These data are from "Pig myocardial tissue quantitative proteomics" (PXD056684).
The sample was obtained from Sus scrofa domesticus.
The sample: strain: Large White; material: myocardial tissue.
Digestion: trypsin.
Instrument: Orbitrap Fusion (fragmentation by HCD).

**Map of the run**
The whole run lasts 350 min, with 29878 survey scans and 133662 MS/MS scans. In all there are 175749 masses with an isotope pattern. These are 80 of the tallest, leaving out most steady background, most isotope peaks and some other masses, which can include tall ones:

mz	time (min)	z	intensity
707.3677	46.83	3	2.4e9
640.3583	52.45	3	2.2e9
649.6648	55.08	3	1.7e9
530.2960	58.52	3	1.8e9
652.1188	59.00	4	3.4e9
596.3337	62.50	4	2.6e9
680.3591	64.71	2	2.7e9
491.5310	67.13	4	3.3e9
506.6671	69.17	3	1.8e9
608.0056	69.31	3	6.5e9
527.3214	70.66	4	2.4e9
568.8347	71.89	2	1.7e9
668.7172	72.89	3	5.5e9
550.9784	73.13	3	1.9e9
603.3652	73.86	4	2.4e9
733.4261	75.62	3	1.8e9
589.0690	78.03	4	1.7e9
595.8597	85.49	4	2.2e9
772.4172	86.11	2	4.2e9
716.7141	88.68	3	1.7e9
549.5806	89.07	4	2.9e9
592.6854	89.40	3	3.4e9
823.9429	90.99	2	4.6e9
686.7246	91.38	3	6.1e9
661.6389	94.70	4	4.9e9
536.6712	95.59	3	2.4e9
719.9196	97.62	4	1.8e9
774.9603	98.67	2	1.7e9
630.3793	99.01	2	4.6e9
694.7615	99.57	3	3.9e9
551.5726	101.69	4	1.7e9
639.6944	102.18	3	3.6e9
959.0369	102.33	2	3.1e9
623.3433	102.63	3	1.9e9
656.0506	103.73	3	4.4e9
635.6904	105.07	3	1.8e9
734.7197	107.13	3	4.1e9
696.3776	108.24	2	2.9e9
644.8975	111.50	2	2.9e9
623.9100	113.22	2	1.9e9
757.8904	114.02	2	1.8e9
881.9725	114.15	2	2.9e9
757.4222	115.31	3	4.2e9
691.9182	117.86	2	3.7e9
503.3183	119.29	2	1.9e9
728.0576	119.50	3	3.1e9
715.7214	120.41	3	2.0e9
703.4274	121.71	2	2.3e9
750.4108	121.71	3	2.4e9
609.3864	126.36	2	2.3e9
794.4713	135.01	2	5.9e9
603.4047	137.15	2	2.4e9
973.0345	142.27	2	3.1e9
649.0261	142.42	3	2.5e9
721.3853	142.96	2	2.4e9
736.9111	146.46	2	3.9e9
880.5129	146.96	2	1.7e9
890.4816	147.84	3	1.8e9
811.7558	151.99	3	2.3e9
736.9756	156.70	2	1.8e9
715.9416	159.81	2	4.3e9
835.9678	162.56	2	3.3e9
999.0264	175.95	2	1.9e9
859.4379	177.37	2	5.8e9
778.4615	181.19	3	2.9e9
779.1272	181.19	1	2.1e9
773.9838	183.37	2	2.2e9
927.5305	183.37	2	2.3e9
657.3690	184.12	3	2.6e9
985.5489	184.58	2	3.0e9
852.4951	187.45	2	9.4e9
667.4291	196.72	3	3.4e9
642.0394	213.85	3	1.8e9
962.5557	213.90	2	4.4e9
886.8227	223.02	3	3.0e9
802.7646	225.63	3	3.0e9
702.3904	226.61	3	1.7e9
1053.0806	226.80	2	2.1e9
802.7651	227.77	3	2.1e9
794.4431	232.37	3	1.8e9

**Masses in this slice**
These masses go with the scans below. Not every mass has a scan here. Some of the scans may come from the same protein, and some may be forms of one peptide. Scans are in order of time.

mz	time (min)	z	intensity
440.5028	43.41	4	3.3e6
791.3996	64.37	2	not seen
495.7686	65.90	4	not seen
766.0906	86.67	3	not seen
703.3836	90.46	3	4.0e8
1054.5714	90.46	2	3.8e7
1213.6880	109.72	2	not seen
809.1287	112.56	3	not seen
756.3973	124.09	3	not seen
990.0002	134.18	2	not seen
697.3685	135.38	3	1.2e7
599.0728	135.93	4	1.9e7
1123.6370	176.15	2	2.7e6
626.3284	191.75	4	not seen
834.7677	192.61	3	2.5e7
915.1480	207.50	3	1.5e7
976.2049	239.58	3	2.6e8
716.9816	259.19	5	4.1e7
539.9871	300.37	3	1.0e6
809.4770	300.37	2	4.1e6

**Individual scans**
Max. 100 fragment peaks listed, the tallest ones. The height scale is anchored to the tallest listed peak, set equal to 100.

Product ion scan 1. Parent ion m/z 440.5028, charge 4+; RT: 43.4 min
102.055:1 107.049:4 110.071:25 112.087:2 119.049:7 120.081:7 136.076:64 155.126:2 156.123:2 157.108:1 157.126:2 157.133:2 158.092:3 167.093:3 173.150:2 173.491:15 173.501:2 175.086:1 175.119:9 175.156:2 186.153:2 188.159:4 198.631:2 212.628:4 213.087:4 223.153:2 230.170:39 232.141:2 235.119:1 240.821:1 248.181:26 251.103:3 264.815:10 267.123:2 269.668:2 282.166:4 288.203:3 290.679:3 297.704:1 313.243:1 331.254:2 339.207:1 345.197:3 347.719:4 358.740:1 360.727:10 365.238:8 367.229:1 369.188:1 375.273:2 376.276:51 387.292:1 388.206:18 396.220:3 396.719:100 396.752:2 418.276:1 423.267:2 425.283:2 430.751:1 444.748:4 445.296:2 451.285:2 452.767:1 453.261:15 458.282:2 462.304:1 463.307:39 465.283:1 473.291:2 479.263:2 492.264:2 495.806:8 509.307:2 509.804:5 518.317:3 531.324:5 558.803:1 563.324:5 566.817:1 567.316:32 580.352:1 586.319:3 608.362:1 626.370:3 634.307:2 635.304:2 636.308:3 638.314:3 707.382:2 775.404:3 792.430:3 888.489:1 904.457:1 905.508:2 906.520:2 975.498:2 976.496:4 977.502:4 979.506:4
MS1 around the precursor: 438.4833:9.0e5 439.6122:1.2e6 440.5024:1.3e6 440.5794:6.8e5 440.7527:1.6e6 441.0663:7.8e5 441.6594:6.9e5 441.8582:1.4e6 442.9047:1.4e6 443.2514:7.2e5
Top candidate: [+229.1629]-H[+57.0215]RPDLIDYSK[+229.1629] - likely, 65%; or other - long shot, 35%
Explained peaks:
396.72  b4++
136.08  imm(Y)
376.28  y1+
463.31  y2+
230.17  intact tag
567.32  b7++
110.07  imm(H)
388.21  b4-NH3++
453.26  b5++
264.82  b4+++
509.80  b6++
563.32  b2-NH3+
282.17  b2-NH3++
212.63  b1++
213.09  PD internal
444.75  b5-NH3++
290.68  b2++
775.40  b4-NH3+
251.10  YS internal
792.43  b4+
626.37  y3+
445.30  y2-H2O+
905.51  b5+
112.09  imm(R-NH3)
223.15  y2-H2O++
558.80  b7-NH3++
888.49  b5-NH3+
369.19  RPD internal
608.36  y3-H2O+
580.35  b2+
339.21  b3++

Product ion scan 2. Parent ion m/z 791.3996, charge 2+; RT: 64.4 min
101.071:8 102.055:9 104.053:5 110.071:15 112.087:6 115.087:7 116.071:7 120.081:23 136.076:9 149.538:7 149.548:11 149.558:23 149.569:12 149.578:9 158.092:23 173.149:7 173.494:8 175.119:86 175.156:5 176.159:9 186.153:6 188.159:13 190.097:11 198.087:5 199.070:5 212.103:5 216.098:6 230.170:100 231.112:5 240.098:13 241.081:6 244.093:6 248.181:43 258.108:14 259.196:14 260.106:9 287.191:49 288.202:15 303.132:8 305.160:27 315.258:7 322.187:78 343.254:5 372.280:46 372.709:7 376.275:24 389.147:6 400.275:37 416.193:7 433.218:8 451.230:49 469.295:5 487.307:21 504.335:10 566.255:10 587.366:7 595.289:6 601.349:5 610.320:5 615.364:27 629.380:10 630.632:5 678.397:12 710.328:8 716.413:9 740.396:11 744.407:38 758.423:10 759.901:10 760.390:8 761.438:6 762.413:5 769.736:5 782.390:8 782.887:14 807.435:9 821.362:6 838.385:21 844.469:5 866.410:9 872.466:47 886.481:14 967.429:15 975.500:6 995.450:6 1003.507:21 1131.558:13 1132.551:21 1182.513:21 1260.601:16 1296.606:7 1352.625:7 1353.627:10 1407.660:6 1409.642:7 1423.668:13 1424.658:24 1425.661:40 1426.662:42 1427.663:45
Top candidate: [+229.1629]-GISQEQMQEFR - near certain, 99%
Explained peaks:
230.17  intact tag
175.12  y1+
322.19  y2+
451.23  y3+
287.19  b1+
872.47  b6+
372.28  a2+
744.41  b5+
400.28  b2+
305.16  y2-NH3+
615.36  b4+
158.09  y1-NH3+
120.08  imm(F)
838.39  y6+
487.31  b3+
1182.51  y9+
1003.51  b7+
1260.60  b9+
967.43  y7+
258.11  QE internal
782.89  prec-NH3++
259.20  a1+
1131.56  b8+
240.10  QE-H2O internal
716.41  a5+
260.11  QM internal
102.06  imm(E)
710.33  y5+
101.07  imm(Q)
782.39  prec-H2O++
433.22  y3-H2O+
587.37  a4+
821.36  y6-NH3+
389.15  EQM internal
112.09  imm(R-NH3)
216.10  SQ internal
198.09  SQ-H2O internal
469.30  b3-H2O+
104.05  imm(M)
844.47  a6+

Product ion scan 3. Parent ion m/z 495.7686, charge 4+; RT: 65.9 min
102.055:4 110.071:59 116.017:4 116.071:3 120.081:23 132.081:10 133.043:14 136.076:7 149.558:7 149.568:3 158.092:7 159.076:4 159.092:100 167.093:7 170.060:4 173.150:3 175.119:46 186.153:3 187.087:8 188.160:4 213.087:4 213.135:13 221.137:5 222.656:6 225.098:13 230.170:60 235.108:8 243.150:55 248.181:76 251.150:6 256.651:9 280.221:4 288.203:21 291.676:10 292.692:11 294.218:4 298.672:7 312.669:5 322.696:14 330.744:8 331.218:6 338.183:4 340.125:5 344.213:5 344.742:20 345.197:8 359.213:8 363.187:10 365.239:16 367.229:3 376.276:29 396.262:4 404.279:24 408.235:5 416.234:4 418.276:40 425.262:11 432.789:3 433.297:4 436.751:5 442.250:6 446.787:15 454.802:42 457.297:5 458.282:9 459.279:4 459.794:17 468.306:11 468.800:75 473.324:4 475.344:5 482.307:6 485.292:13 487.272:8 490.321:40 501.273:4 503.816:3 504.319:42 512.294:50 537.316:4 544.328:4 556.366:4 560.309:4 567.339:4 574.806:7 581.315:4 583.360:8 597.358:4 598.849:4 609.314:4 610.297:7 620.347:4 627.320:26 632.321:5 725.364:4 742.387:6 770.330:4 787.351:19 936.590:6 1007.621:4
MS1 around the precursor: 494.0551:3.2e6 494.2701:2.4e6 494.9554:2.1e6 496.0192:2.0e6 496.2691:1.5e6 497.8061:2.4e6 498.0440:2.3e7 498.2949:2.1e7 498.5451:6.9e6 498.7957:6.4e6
Top candidate: [+229.1629]-K[+229.1629]TFTAWC[+57.0215]N[+0.9840]SHLR - near certain, 99%
Explained peaks:
159.09  imm(W)
468.80  b4++
230.17  intact tag
110.07  imm(H)
512.29  y4+
175.12  y1+
504.32  b5++
418.28  b3++
627.32  y5+
120.08  imm(F)
288.20  y2+
344.74  b2++
787.35  y6+
459.79  b4-H2O++
133.04  imm(C(cam))
225.10  SH internal
213.14  y3++
425.26  y3+
256.65  y4++
610.30  y5-NH3+
158.09  y1-NH3+
936.59  b4+
251.15  HL internal
408.24  y3-NH3+
340.13  N[+0.9840]SH internal
597.36  b6++
338.18  SHL internal
1007.62  b5+
770.33  y6-NH3+
294.22  b1++
609.31  y5-H2O+

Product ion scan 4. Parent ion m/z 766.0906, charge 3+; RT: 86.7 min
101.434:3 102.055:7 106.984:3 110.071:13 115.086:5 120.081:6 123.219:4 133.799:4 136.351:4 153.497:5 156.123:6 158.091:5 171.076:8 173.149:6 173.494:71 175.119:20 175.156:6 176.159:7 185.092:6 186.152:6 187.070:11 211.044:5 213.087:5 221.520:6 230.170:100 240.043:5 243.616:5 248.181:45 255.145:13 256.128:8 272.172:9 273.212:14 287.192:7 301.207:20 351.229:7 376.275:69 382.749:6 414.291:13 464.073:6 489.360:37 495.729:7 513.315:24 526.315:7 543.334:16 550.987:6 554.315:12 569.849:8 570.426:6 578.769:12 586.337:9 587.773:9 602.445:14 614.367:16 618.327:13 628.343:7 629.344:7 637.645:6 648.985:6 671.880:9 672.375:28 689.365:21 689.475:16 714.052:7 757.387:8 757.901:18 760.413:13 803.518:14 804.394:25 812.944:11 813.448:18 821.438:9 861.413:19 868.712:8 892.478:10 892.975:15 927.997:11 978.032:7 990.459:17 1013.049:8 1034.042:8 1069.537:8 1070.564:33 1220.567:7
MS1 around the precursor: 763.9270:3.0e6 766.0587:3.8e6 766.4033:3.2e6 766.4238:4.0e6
Top candidate: [+229.1629]-ALEEPANDIK[+229.1629]EDAVAPR - near certain, 99%
Explained peaks:
230.17  intact tag
672.38  b4+
513.32  y5+
175.12  y1+
301.21  b1+
813.45  y13++ isotope
614.37  y9++
543.33  b3+
892.98  b12++ isotope
273.21  a1+
414.29  b2+
760.41  prec-NH3+++
255.15  y2-NH3+
812.94  y13++
928.00  b13++
892.48  b12++
671.88  y10++
272.17  y2+
1069.54  b8+
757.39  y7+
1013.05  b15++
102.06  imm(E)
628.34  y6+
158.09  y1-NH3+

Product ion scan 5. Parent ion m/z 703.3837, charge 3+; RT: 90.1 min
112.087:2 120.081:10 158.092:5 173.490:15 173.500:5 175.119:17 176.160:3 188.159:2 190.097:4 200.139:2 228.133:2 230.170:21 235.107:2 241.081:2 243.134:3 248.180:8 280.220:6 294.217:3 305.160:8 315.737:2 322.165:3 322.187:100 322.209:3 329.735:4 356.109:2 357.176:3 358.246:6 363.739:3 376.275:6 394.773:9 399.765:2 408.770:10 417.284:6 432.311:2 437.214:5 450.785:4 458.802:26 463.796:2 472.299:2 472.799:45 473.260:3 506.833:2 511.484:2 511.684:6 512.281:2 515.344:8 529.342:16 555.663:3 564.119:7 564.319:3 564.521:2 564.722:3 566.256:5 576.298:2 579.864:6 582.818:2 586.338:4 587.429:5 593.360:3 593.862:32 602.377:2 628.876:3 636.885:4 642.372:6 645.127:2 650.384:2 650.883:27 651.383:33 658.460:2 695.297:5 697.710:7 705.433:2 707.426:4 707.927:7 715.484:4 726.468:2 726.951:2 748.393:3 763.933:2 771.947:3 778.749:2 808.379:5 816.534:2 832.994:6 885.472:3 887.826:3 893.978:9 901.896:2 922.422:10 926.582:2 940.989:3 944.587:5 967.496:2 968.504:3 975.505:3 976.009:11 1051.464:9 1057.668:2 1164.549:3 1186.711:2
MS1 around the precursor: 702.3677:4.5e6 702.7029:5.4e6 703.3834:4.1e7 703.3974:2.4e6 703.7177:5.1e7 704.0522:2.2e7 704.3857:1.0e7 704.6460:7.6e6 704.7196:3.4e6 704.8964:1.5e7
Top candidate: [+229.1629]-K[+229.1629]AGTQIENIEEDFR - near certain, 99%
Explained peaks:
322.19  y2+
472.80  b5++
651.38  b8++ isotope
593.86  b7++
650.88  b8++
230.17  intact tag
175.12  y1+
529.34  b6++
408.77  b4++
120.08  imm(F)
922.42  y7+
893.98  b12++
1051.46  y8+
305.16  y2-NH3+
697.71  prec-NH3+++
707.93  b9++ isotope
642.37  b8-NH3++
358.25  b3++
566.26  y4+
437.21  y3+
158.09  y1-NH3+
587.43  b1+
944.59  b5+
808.38  y6+
695.30  y5+
707.43  b9++
715.48  b3+
329.74  b2++
885.47  b12-NH3++
357.18  IEN internal
243.13  IE internal
1164.55  y9+
771.95  b10++
294.22  b1++
463.80  b5-H2O++
228.13  NI internal
200.14  NI-CO internal
816.53  b4+
1186.71  b7+
1057.67  b6+
399.77  b4-H2O++
112.09  imm(R-NH3)
658.46  b2+
926.58  b5-H2O+

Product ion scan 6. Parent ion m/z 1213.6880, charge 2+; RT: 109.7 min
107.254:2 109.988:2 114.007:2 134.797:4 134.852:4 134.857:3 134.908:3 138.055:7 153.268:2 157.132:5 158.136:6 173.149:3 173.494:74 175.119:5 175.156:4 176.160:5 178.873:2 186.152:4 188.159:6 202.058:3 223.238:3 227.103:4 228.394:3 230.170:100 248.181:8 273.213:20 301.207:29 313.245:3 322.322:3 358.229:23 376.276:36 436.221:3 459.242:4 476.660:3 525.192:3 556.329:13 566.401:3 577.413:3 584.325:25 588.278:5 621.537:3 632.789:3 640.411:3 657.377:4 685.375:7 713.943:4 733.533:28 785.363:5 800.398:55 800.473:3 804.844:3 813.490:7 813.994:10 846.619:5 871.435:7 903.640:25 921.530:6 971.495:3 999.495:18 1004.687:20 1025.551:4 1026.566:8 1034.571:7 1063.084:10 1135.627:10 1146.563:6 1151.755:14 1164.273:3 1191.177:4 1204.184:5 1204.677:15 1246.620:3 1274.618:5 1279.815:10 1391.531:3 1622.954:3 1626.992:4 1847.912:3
Top candidate: [+229.1629]-AGPETDAQFQFTGIK[+229.1629]K[+229.1629] picked at isotope +1 - near certain, 99%
Explained peaks:
230.17  intact tag
800.40  b6+
376.28  y1+
301.21  b1+
733.53  y2+
903.64  y4+
584.33  b4+
358.23  b2+
1004.69  y5+
273.21  a1+
999.50  b8+
1204.68  prec-NH3++
1151.76  y6+
556.33  a4+
1063.08  y15++
1279.82  y7+
813.99  y10++ isotope
685.38  b5+
1034.57  y14++
871.44  b7+
813.49  y10++
921.53  y12++
1146.56  b9+
846.62  y3+
1274.62  b10+
1204.18  prec-H2O++
1025.55  b15++
227.10  PE internal
657.38  a5+
713.94  y8++
971.50  a8+
1246.62  a10+

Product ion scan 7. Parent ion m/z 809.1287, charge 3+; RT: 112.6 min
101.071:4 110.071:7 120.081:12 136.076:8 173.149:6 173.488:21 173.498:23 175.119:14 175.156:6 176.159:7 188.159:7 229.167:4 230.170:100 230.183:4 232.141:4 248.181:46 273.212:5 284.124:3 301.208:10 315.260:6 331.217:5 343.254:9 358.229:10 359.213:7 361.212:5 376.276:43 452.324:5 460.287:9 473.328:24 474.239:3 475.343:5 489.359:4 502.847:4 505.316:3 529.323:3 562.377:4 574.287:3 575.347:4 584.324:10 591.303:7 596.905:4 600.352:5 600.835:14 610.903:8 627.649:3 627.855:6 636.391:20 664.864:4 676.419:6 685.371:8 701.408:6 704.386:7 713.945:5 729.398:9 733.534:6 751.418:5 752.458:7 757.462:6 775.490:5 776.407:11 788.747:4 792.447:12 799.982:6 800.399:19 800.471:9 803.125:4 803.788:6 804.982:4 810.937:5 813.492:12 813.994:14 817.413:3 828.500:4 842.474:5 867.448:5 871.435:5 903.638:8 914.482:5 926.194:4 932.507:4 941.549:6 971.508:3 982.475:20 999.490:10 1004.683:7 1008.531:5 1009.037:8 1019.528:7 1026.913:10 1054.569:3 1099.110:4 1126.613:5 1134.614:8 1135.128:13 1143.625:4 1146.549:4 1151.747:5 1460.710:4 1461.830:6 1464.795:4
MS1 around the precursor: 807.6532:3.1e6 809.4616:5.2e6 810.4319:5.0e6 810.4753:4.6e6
Top candidate: [+229.1629]-AGPETDAQFQFTGIK[+229.1629]K[+229.1629] - near certain, 99%
Explained peaks:
230.17  intact tag
376.28  y1+
982.48  b8-NH3+
800.40  b6+
813.99  y10++ isotope
120.08  imm(F)
813.49  y10++
584.32  b4+
999.49  b8+
301.21  b1+
358.23  b2+
685.37  b5+
903.64  y4+
1004.68  y5+
733.53  y2+
713.95  y8++
871.44  b7+
1151.75  y6+
452.32  y4++
273.21  a1+
803.13  prec-H2O+++
101.07  imm(Q)
502.85  y5++
804.98  y10-NH3++
1054.57  y15-NH3++
284.12  GPE internal

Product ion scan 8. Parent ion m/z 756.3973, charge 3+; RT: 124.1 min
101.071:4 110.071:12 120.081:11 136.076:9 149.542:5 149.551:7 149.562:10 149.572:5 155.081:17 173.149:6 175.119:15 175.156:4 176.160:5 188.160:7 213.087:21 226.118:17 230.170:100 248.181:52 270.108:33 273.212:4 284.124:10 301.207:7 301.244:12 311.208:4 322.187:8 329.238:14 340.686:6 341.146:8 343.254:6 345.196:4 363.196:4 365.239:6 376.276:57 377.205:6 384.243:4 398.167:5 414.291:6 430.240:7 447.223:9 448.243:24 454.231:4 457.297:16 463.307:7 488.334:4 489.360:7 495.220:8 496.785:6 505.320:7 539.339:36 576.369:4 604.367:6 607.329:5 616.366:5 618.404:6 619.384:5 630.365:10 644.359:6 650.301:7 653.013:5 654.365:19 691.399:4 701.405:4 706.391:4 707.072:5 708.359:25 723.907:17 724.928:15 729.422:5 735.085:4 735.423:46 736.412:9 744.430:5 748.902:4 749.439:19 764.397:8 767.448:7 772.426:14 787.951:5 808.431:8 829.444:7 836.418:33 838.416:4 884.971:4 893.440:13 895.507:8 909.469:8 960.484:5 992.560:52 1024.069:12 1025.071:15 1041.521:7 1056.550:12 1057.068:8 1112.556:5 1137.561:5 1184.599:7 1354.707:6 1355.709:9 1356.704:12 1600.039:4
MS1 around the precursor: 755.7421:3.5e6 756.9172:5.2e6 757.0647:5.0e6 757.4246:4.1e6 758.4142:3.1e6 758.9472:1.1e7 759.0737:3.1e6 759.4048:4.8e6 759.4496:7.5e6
Top candidate: [+229.1629]-M[+15.9949]APYQGPDAVPGALDYK[+229.1629] - near certain, 99%
Explained peaks:
230.17  intact tag
376.28  y1+
992.56  y7+
539.34  y2+
270.11  GPD internal
836.42  b5+
708.36  b4+
448.24  b2+
654.37  y3+
749.44  y4-H2O+
226.12  PGA internal
893.44  b6+
284.12  PDA internal
136.08  imm(Y)
895.51  y6+
341.15  GPDA internal
829.44  b6-CH4SO+
767.45  y4+
1041.52  b8-CH4SO+
496.79  y7++
644.36  b4-CH4SO+
377.21  b1+
1112.56  b9-CH4SO+
398.17  QGPD internal
384.24  b2-CH4SO+
101.07  imm(Q)
454.23  PGALD internal

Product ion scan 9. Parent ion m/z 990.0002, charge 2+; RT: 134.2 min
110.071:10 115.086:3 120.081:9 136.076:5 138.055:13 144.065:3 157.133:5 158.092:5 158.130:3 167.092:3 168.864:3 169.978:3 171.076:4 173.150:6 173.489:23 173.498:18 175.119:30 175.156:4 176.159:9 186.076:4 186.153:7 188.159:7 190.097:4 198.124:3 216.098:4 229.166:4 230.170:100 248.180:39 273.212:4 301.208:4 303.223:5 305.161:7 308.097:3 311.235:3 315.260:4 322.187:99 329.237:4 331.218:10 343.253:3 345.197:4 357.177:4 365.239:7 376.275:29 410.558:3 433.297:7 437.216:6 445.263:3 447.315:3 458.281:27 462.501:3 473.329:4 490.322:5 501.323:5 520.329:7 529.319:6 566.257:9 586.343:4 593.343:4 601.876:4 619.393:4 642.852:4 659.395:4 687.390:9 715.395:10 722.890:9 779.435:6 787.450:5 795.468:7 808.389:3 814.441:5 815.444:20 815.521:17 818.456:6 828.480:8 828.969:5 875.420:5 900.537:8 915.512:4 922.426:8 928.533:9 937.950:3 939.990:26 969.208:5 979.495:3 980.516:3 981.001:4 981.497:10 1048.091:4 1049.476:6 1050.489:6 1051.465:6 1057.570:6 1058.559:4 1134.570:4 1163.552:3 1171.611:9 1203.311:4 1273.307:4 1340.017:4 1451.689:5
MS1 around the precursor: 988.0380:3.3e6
Relative to scan 5, this peptide measures about 129.14 Da lighter. The peaks in common include that scan's y1+, y2+, y3+, y4+, y6+, y7+ and y8+. Moved by the same mass: that scan's b1+ to 458.28, b2+ to 529.32, b3+ to 586.34, b4+ to 687.39, b5+ to 815.44.
Top candidate: [+229.1629]-K[+100.0160]AGTQIENIEEDFR - very likely, 90%
Explained peaks:
230.17  intact tag
322.19  y2+
175.12  y1+
458.28  b1+
815.44  b5+
981.50  prec-NH3++
566.26  y4+
120.08  imm(F)
1171.61  b8+
687.39  b4+
928.53  b6+
922.43  y7+
900.54  a6+
305.16  y2-NH3+
1051.47  y8+
437.22  y3+
1057.57  b7+
529.32  b2+
787.45  a5+
158.09  y1-NH3+
501.32  a2+
659.40  a4+
642.85  b9++
981.00  prec-H2O++
586.34  b3+
357.18  IEN internal
808.39  y6+

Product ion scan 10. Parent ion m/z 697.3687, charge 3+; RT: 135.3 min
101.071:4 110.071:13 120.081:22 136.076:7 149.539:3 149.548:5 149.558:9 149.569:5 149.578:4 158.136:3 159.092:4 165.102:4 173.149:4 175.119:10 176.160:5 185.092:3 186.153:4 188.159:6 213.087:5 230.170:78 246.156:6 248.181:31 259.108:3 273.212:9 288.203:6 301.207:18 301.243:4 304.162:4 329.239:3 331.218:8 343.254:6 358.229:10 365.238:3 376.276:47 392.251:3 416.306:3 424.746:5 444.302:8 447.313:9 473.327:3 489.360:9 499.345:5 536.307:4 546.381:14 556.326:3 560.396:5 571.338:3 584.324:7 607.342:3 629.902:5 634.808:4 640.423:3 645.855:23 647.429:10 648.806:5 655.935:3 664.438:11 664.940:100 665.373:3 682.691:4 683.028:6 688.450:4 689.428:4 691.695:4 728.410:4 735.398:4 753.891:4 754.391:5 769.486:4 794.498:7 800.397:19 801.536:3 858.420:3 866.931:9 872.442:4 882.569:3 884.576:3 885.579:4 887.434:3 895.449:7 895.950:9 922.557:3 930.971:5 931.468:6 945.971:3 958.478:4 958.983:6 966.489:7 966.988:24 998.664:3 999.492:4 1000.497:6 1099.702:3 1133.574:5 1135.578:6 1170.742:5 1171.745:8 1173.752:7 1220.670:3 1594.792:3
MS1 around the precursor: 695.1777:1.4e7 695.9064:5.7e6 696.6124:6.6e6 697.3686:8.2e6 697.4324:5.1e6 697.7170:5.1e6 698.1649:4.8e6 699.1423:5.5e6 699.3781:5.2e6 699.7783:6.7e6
Top candidate: unidentified

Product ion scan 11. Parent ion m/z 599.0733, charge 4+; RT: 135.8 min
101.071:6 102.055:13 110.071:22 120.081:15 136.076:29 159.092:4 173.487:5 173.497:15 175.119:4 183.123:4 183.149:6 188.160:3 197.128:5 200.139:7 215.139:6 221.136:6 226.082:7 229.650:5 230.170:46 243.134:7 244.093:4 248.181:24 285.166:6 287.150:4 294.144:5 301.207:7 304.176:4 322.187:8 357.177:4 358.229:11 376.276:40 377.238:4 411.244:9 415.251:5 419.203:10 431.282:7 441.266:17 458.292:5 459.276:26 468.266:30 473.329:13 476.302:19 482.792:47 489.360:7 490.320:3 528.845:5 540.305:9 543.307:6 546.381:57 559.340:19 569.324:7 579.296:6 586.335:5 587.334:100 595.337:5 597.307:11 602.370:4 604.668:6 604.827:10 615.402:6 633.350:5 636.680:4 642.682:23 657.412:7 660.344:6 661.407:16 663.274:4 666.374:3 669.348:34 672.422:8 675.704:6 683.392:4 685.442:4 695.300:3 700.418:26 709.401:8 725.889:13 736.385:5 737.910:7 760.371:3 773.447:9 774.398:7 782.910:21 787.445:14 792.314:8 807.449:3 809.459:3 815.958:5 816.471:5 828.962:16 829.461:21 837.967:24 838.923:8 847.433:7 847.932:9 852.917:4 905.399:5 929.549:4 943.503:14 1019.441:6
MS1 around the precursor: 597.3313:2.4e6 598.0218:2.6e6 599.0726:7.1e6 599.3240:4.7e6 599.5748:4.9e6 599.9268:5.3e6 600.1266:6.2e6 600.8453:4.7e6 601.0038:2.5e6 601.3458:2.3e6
Top candidate: [+229.1629]-AGTQIENIEEDFRDGLK[+229.1629] - near certain, 99%
Explained peaks:
587.33  b4+
546.38  y3+
482.79  y6++
230.17  intact tag
376.28  y1+
669.35  y9++
459.28  b3+
700.42  b5+
829.46  b6+
782.91  y11++
559.34  a4+
441.27  b3-H2O+
661.41  y4+
120.08  imm(F)
943.50  b7+
725.89  y10++
102.06  imm(E)
358.23  b2+
604.83  y8++
419.20  DFR internal
847.93  y12++ isotope
540.31  y7++
838.92  y12-NH3++
672.42  a5+
489.36  y2+
847.43  y12++
774.40  y11-NH3++
569.32  b4-H2O+
431.28  a3+
226.08  EN-H2O internal
243.13  IE internal
301.21  b1+
660.34  y9-H2O++
101.07  imm(Q)
215.14  IE-CO internal
683.39  b5-NH3+
357.18  IEN internal
304.18  FR internal
244.09  EN internal

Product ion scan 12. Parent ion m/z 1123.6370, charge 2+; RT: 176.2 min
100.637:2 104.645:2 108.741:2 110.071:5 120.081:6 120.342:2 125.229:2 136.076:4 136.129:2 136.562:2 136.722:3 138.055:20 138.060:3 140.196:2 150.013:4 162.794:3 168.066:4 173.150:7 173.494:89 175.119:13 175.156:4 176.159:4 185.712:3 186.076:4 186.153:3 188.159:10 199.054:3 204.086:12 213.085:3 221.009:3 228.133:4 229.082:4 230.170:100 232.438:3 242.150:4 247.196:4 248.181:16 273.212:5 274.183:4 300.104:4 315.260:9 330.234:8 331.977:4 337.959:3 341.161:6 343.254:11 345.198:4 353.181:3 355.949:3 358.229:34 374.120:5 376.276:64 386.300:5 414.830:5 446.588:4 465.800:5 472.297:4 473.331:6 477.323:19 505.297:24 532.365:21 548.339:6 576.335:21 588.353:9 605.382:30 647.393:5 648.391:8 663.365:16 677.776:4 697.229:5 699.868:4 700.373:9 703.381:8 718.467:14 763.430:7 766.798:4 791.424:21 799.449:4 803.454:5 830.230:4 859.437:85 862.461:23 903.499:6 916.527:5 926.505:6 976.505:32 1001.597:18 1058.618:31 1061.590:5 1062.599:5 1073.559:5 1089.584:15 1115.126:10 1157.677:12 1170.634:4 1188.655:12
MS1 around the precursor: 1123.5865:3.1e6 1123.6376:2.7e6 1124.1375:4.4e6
Top candidate: [+229.1629]-QFASQANIVGPWIQTK[+229.1629] - near certain, 99%
Explained peaks:
230.17  intact tag
376.28  y1+
358.23  b1+
976.51  b7+
1058.62  y7+
605.38  y3+
505.30  b2+
862.46  b6+
576.34  b3+
791.42  b5+
477.32  y2+
1001.60  y6+
663.37  b4+
1089.58  b8+
718.47  y4+
1157.68  y8+
1188.66  b9+
1115.13  prec-NH3++
588.35  y3-NH3+
330.23  a1+
763.43  a5+
548.34  a3+
120.08  imm(F)
341.16  GPW internal
1062.60  a8+ isotope
1061.59  a8+

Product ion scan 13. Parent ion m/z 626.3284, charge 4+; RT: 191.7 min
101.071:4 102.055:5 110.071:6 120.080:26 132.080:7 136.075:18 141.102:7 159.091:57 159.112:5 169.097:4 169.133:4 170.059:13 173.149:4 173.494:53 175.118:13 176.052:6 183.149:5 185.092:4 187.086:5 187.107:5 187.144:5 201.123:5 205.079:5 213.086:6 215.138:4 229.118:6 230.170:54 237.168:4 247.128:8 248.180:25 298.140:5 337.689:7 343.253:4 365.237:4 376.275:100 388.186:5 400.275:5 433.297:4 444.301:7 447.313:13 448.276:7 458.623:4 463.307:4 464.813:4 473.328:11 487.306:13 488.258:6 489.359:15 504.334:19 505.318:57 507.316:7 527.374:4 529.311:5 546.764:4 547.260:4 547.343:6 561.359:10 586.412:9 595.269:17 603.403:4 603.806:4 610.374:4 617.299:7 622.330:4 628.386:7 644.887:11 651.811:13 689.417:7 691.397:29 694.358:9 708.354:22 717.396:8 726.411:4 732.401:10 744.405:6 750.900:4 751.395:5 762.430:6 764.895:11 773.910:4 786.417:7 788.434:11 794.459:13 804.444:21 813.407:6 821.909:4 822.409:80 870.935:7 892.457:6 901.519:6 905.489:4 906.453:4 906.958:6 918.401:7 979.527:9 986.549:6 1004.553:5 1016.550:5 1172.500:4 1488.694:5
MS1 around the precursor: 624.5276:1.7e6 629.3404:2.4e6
Top candidate: [+229.1629]-EEEWDRDLLLDPAWEK[+229.1629] - near certain, 99%
Explained peaks:
376.28  y1+
822.41  b11++
159.09  imm(W)
505.32  y2+
230.17  intact tag
691.40  y3+
708.35  b9++
595.27  b7++
487.31  y2-H2O+
651.81  b8++
764.90  b10++
337.69  y3-NH3++
617.30  b3+
141.10  PA-CO internal
918.40  b5+
870.94  b12++
229.12  DL internal
813.41  b11-H2O++
762.43  y4+
213.09  DP internal
906.96  b13++ isotope
488.26  b2+
201.12  DL-CO internal
102.06  imm(E)
1172.50  b7-NH3+
169.10  PA internal
906.45  b13++
185.09  DP-CO internal

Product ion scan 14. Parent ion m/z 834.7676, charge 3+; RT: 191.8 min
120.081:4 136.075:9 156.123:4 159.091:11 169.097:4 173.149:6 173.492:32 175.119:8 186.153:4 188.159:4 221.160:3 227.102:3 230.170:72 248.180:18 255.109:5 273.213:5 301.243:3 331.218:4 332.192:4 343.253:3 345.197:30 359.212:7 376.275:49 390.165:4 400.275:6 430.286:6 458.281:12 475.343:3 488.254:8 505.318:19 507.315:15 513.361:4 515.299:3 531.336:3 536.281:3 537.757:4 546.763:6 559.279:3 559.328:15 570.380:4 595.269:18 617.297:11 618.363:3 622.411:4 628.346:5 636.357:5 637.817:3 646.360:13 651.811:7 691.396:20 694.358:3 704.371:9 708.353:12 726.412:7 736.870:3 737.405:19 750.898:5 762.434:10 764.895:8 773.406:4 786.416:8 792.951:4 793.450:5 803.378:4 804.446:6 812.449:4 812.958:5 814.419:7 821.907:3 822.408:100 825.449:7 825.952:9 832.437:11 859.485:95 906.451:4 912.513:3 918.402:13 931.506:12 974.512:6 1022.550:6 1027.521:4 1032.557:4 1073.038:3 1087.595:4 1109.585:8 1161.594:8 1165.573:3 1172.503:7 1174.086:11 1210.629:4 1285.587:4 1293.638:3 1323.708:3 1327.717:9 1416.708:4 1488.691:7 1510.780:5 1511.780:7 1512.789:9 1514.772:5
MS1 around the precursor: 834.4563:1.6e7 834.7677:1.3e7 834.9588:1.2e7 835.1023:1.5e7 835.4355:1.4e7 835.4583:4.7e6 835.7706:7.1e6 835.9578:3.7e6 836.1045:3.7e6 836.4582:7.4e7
The same neutral mass as scan 13, at another charge and at about the same time. Shared peaks include that scan's b9++, b10++, b11++, b13++, y1+, y2+, y3+ and y4+.
Top candidate: [+229.1629]-EEEWDRDLLLDPAWEK[+229.1629] - near certain, 99%
Explained peaks:
822.41  b11++
859.49  y5+
230.17  intact tag
376.28  y1+
691.40  y3+
505.32  y2+
595.27  b7++
918.40  b5+
708.35  b9++
617.30  b3+
159.09  imm(W)
762.43  y4+
1512.79  b10-H2O+ 2nd isotope
764.90  b10++
488.25  b2+
359.21  b1+
651.81  b8++
1172.50  b7-NH3+
1511.78  b10-H2O+ isotope
974.51  y6+
1510.78  b10-H2O+
793.45  y11++ isotope
169.10  PA internal
1285.59  b8-NH3+
906.45  b13++
331.22  a1+
792.95  y11++
537.76  b6++
803.38  b4+
1087.60  y7+

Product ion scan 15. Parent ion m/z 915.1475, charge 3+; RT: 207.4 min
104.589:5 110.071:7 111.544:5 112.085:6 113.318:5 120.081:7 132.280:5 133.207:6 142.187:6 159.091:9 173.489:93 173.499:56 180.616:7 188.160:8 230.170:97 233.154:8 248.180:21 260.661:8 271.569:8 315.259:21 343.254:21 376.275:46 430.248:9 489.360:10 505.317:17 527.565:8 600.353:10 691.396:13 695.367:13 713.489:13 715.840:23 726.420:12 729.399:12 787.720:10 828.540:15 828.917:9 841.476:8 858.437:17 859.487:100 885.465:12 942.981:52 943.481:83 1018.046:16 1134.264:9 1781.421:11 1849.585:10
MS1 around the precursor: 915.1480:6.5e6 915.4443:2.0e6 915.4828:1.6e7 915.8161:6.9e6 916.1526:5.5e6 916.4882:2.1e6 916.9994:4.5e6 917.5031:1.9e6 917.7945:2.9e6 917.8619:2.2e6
Against scan 13, the neutral mass is about 241.14 Da heavier. Shared peaks include scan 13's y1+, y2+ and y3+. Moved by the same mass, divided by the ion's charge: scan 13's b2+ to 729.40 (b4+ here), b3+ to 858.44 (b5+ here), b7++ to 715.84 (b9++ here), b9++ to 828.92 (b11++ here), b10++ to 885.47 (b12++ here).
Top candidate: [+229.1629]-IQEEEWDRDLLLDPAWEK[+229.1629] - near certain, 99%
Explained peaks:
859.49  y5+
230.17  intact tag
943.48  b13++ isotope
942.98  b13++
376.28  y1+
715.84  b9++
343.25  b1+
315.26  a1+
505.32  y2+
858.44  b5+
691.40  y3+
885.47  b12++
729.40  b4+
600.35  b3+
828.92  b11++
430.25  y5++
159.09  imm(W)
841.48  y5-H2O+
112.09  imm(R-NH3)

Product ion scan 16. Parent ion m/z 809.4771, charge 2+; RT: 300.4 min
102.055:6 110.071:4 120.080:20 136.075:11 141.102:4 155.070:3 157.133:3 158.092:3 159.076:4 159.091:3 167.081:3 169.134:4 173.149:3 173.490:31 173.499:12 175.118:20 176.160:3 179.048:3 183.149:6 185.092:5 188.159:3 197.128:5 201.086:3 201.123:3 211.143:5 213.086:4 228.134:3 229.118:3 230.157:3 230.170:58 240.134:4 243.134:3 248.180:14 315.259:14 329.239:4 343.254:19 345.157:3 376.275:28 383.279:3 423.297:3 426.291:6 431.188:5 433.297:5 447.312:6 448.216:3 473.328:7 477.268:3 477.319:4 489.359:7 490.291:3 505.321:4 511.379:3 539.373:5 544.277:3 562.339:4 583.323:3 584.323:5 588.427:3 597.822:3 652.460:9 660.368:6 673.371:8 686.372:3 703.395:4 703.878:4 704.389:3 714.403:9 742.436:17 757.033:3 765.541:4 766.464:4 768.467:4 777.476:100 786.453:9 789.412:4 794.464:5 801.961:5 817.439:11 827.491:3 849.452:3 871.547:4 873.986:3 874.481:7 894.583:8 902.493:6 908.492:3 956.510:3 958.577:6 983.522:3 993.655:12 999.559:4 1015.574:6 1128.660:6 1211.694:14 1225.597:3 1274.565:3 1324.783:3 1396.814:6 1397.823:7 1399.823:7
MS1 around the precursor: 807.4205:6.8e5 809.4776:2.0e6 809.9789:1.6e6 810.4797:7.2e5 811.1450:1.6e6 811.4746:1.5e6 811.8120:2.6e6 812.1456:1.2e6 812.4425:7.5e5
Top candidate: [+229.1629]-LM[+15.9949]LLLEVISGER - very likely, 90%
Explained peaks:
777.48  prec-CH4SO++
230.17  intact tag
175.12  y1+
343.25  b1+
315.26  a1+
1211.69  y11-CH4SO+
993.66  b7-CH4SO+
652.46  b4-CH4SO+
894.58  b6-CH4SO+
660.37  y6+
426.29  b2-CH4SO+
902.49  y8+
1015.57  y9+
958.58  b6+
102.06  imm(E)
1128.66  y10+
431.19  y4-NH3+
539.37  b3-CH4SO+
789.41  y7+
765.54  b5-CH4SO+
544.28  y5-NH3+
448.22  y4+
158.09  y1-NH3+
490.29  b2+

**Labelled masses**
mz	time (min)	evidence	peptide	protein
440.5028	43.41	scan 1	[+229.1629]-H[+57.0215]RPDLIDYSK[+229.1629] (uncertain)	ACTN2, if the peptide is right
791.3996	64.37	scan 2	[+229.1629]-GISQEQMQEFR	a variant or close relative of ACTN2
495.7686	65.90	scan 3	[+229.1629]-K[+229.1629]TFTAWC[+57.0215]N[+0.9840]SHLR	ACTN2
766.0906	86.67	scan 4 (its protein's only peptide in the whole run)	[+229.1629]-ALEEPANDIK[+229.1629]EDAVAPR	Endothelial cell-selective adhesion molecule (A0A480DQ17) (rests on one peptide)
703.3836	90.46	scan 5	[+229.1629]-K[+229.1629]AGTQIENIEEDFR	ACTN2
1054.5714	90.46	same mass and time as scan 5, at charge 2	[+229.1629]-K[+229.1629]AGTQIENIEEDFR	ACTN2
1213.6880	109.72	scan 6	[+229.1629]-AGPETDAQFQFTGIK[+229.1629]K[+229.1629] picked at isotope +1	ATP5MK
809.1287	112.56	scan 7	[+229.1629]-AGPETDAQFQFTGIK[+229.1629]K[+229.1629]	ATP5MK
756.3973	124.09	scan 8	[+229.1629]-M[+15.9949]APYQGPDAVPGALDYK[+229.1629]	a variant or close relative of ACTN2
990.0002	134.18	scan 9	[+229.1629]-K[+100.0160]AGTQIENIEEDFR	ACTN2
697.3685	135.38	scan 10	no label	-
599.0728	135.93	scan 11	[+229.1629]-AGTQIENIEEDFRDGLK[+229.1629]	ACTN2 (or a close relative)
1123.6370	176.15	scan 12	[+229.1629]-QFASQANIVGPWIQTK[+229.1629]	a variant or close relative of ACTN2
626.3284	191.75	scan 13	[+229.1629]-EEEWDRDLLLDPAWEK[+229.1629]	ACTN2
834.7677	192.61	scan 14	[+229.1629]-EEEWDRDLLLDPAWEK[+229.1629]	ACTN2
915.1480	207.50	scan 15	[+229.1629]-IQEEEWDRDLLLDPAWEK[+229.1629]	ACTN2
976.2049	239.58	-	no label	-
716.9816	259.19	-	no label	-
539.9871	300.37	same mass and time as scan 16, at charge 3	[+229.1629]-LM[+15.9949]LLLEVISGER	ACTN2
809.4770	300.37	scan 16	[+229.1629]-LM[+15.9949]LLLEVISGER	ACTN2

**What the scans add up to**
- Scans 2, 3, 5, 8, 9, 11, 12, 13, 14, 15 and 16: 9 peptides of F-actin cross-linking protein (ACTN2, F1RHL9) or of its close relatives. Scan 1 may belong here too.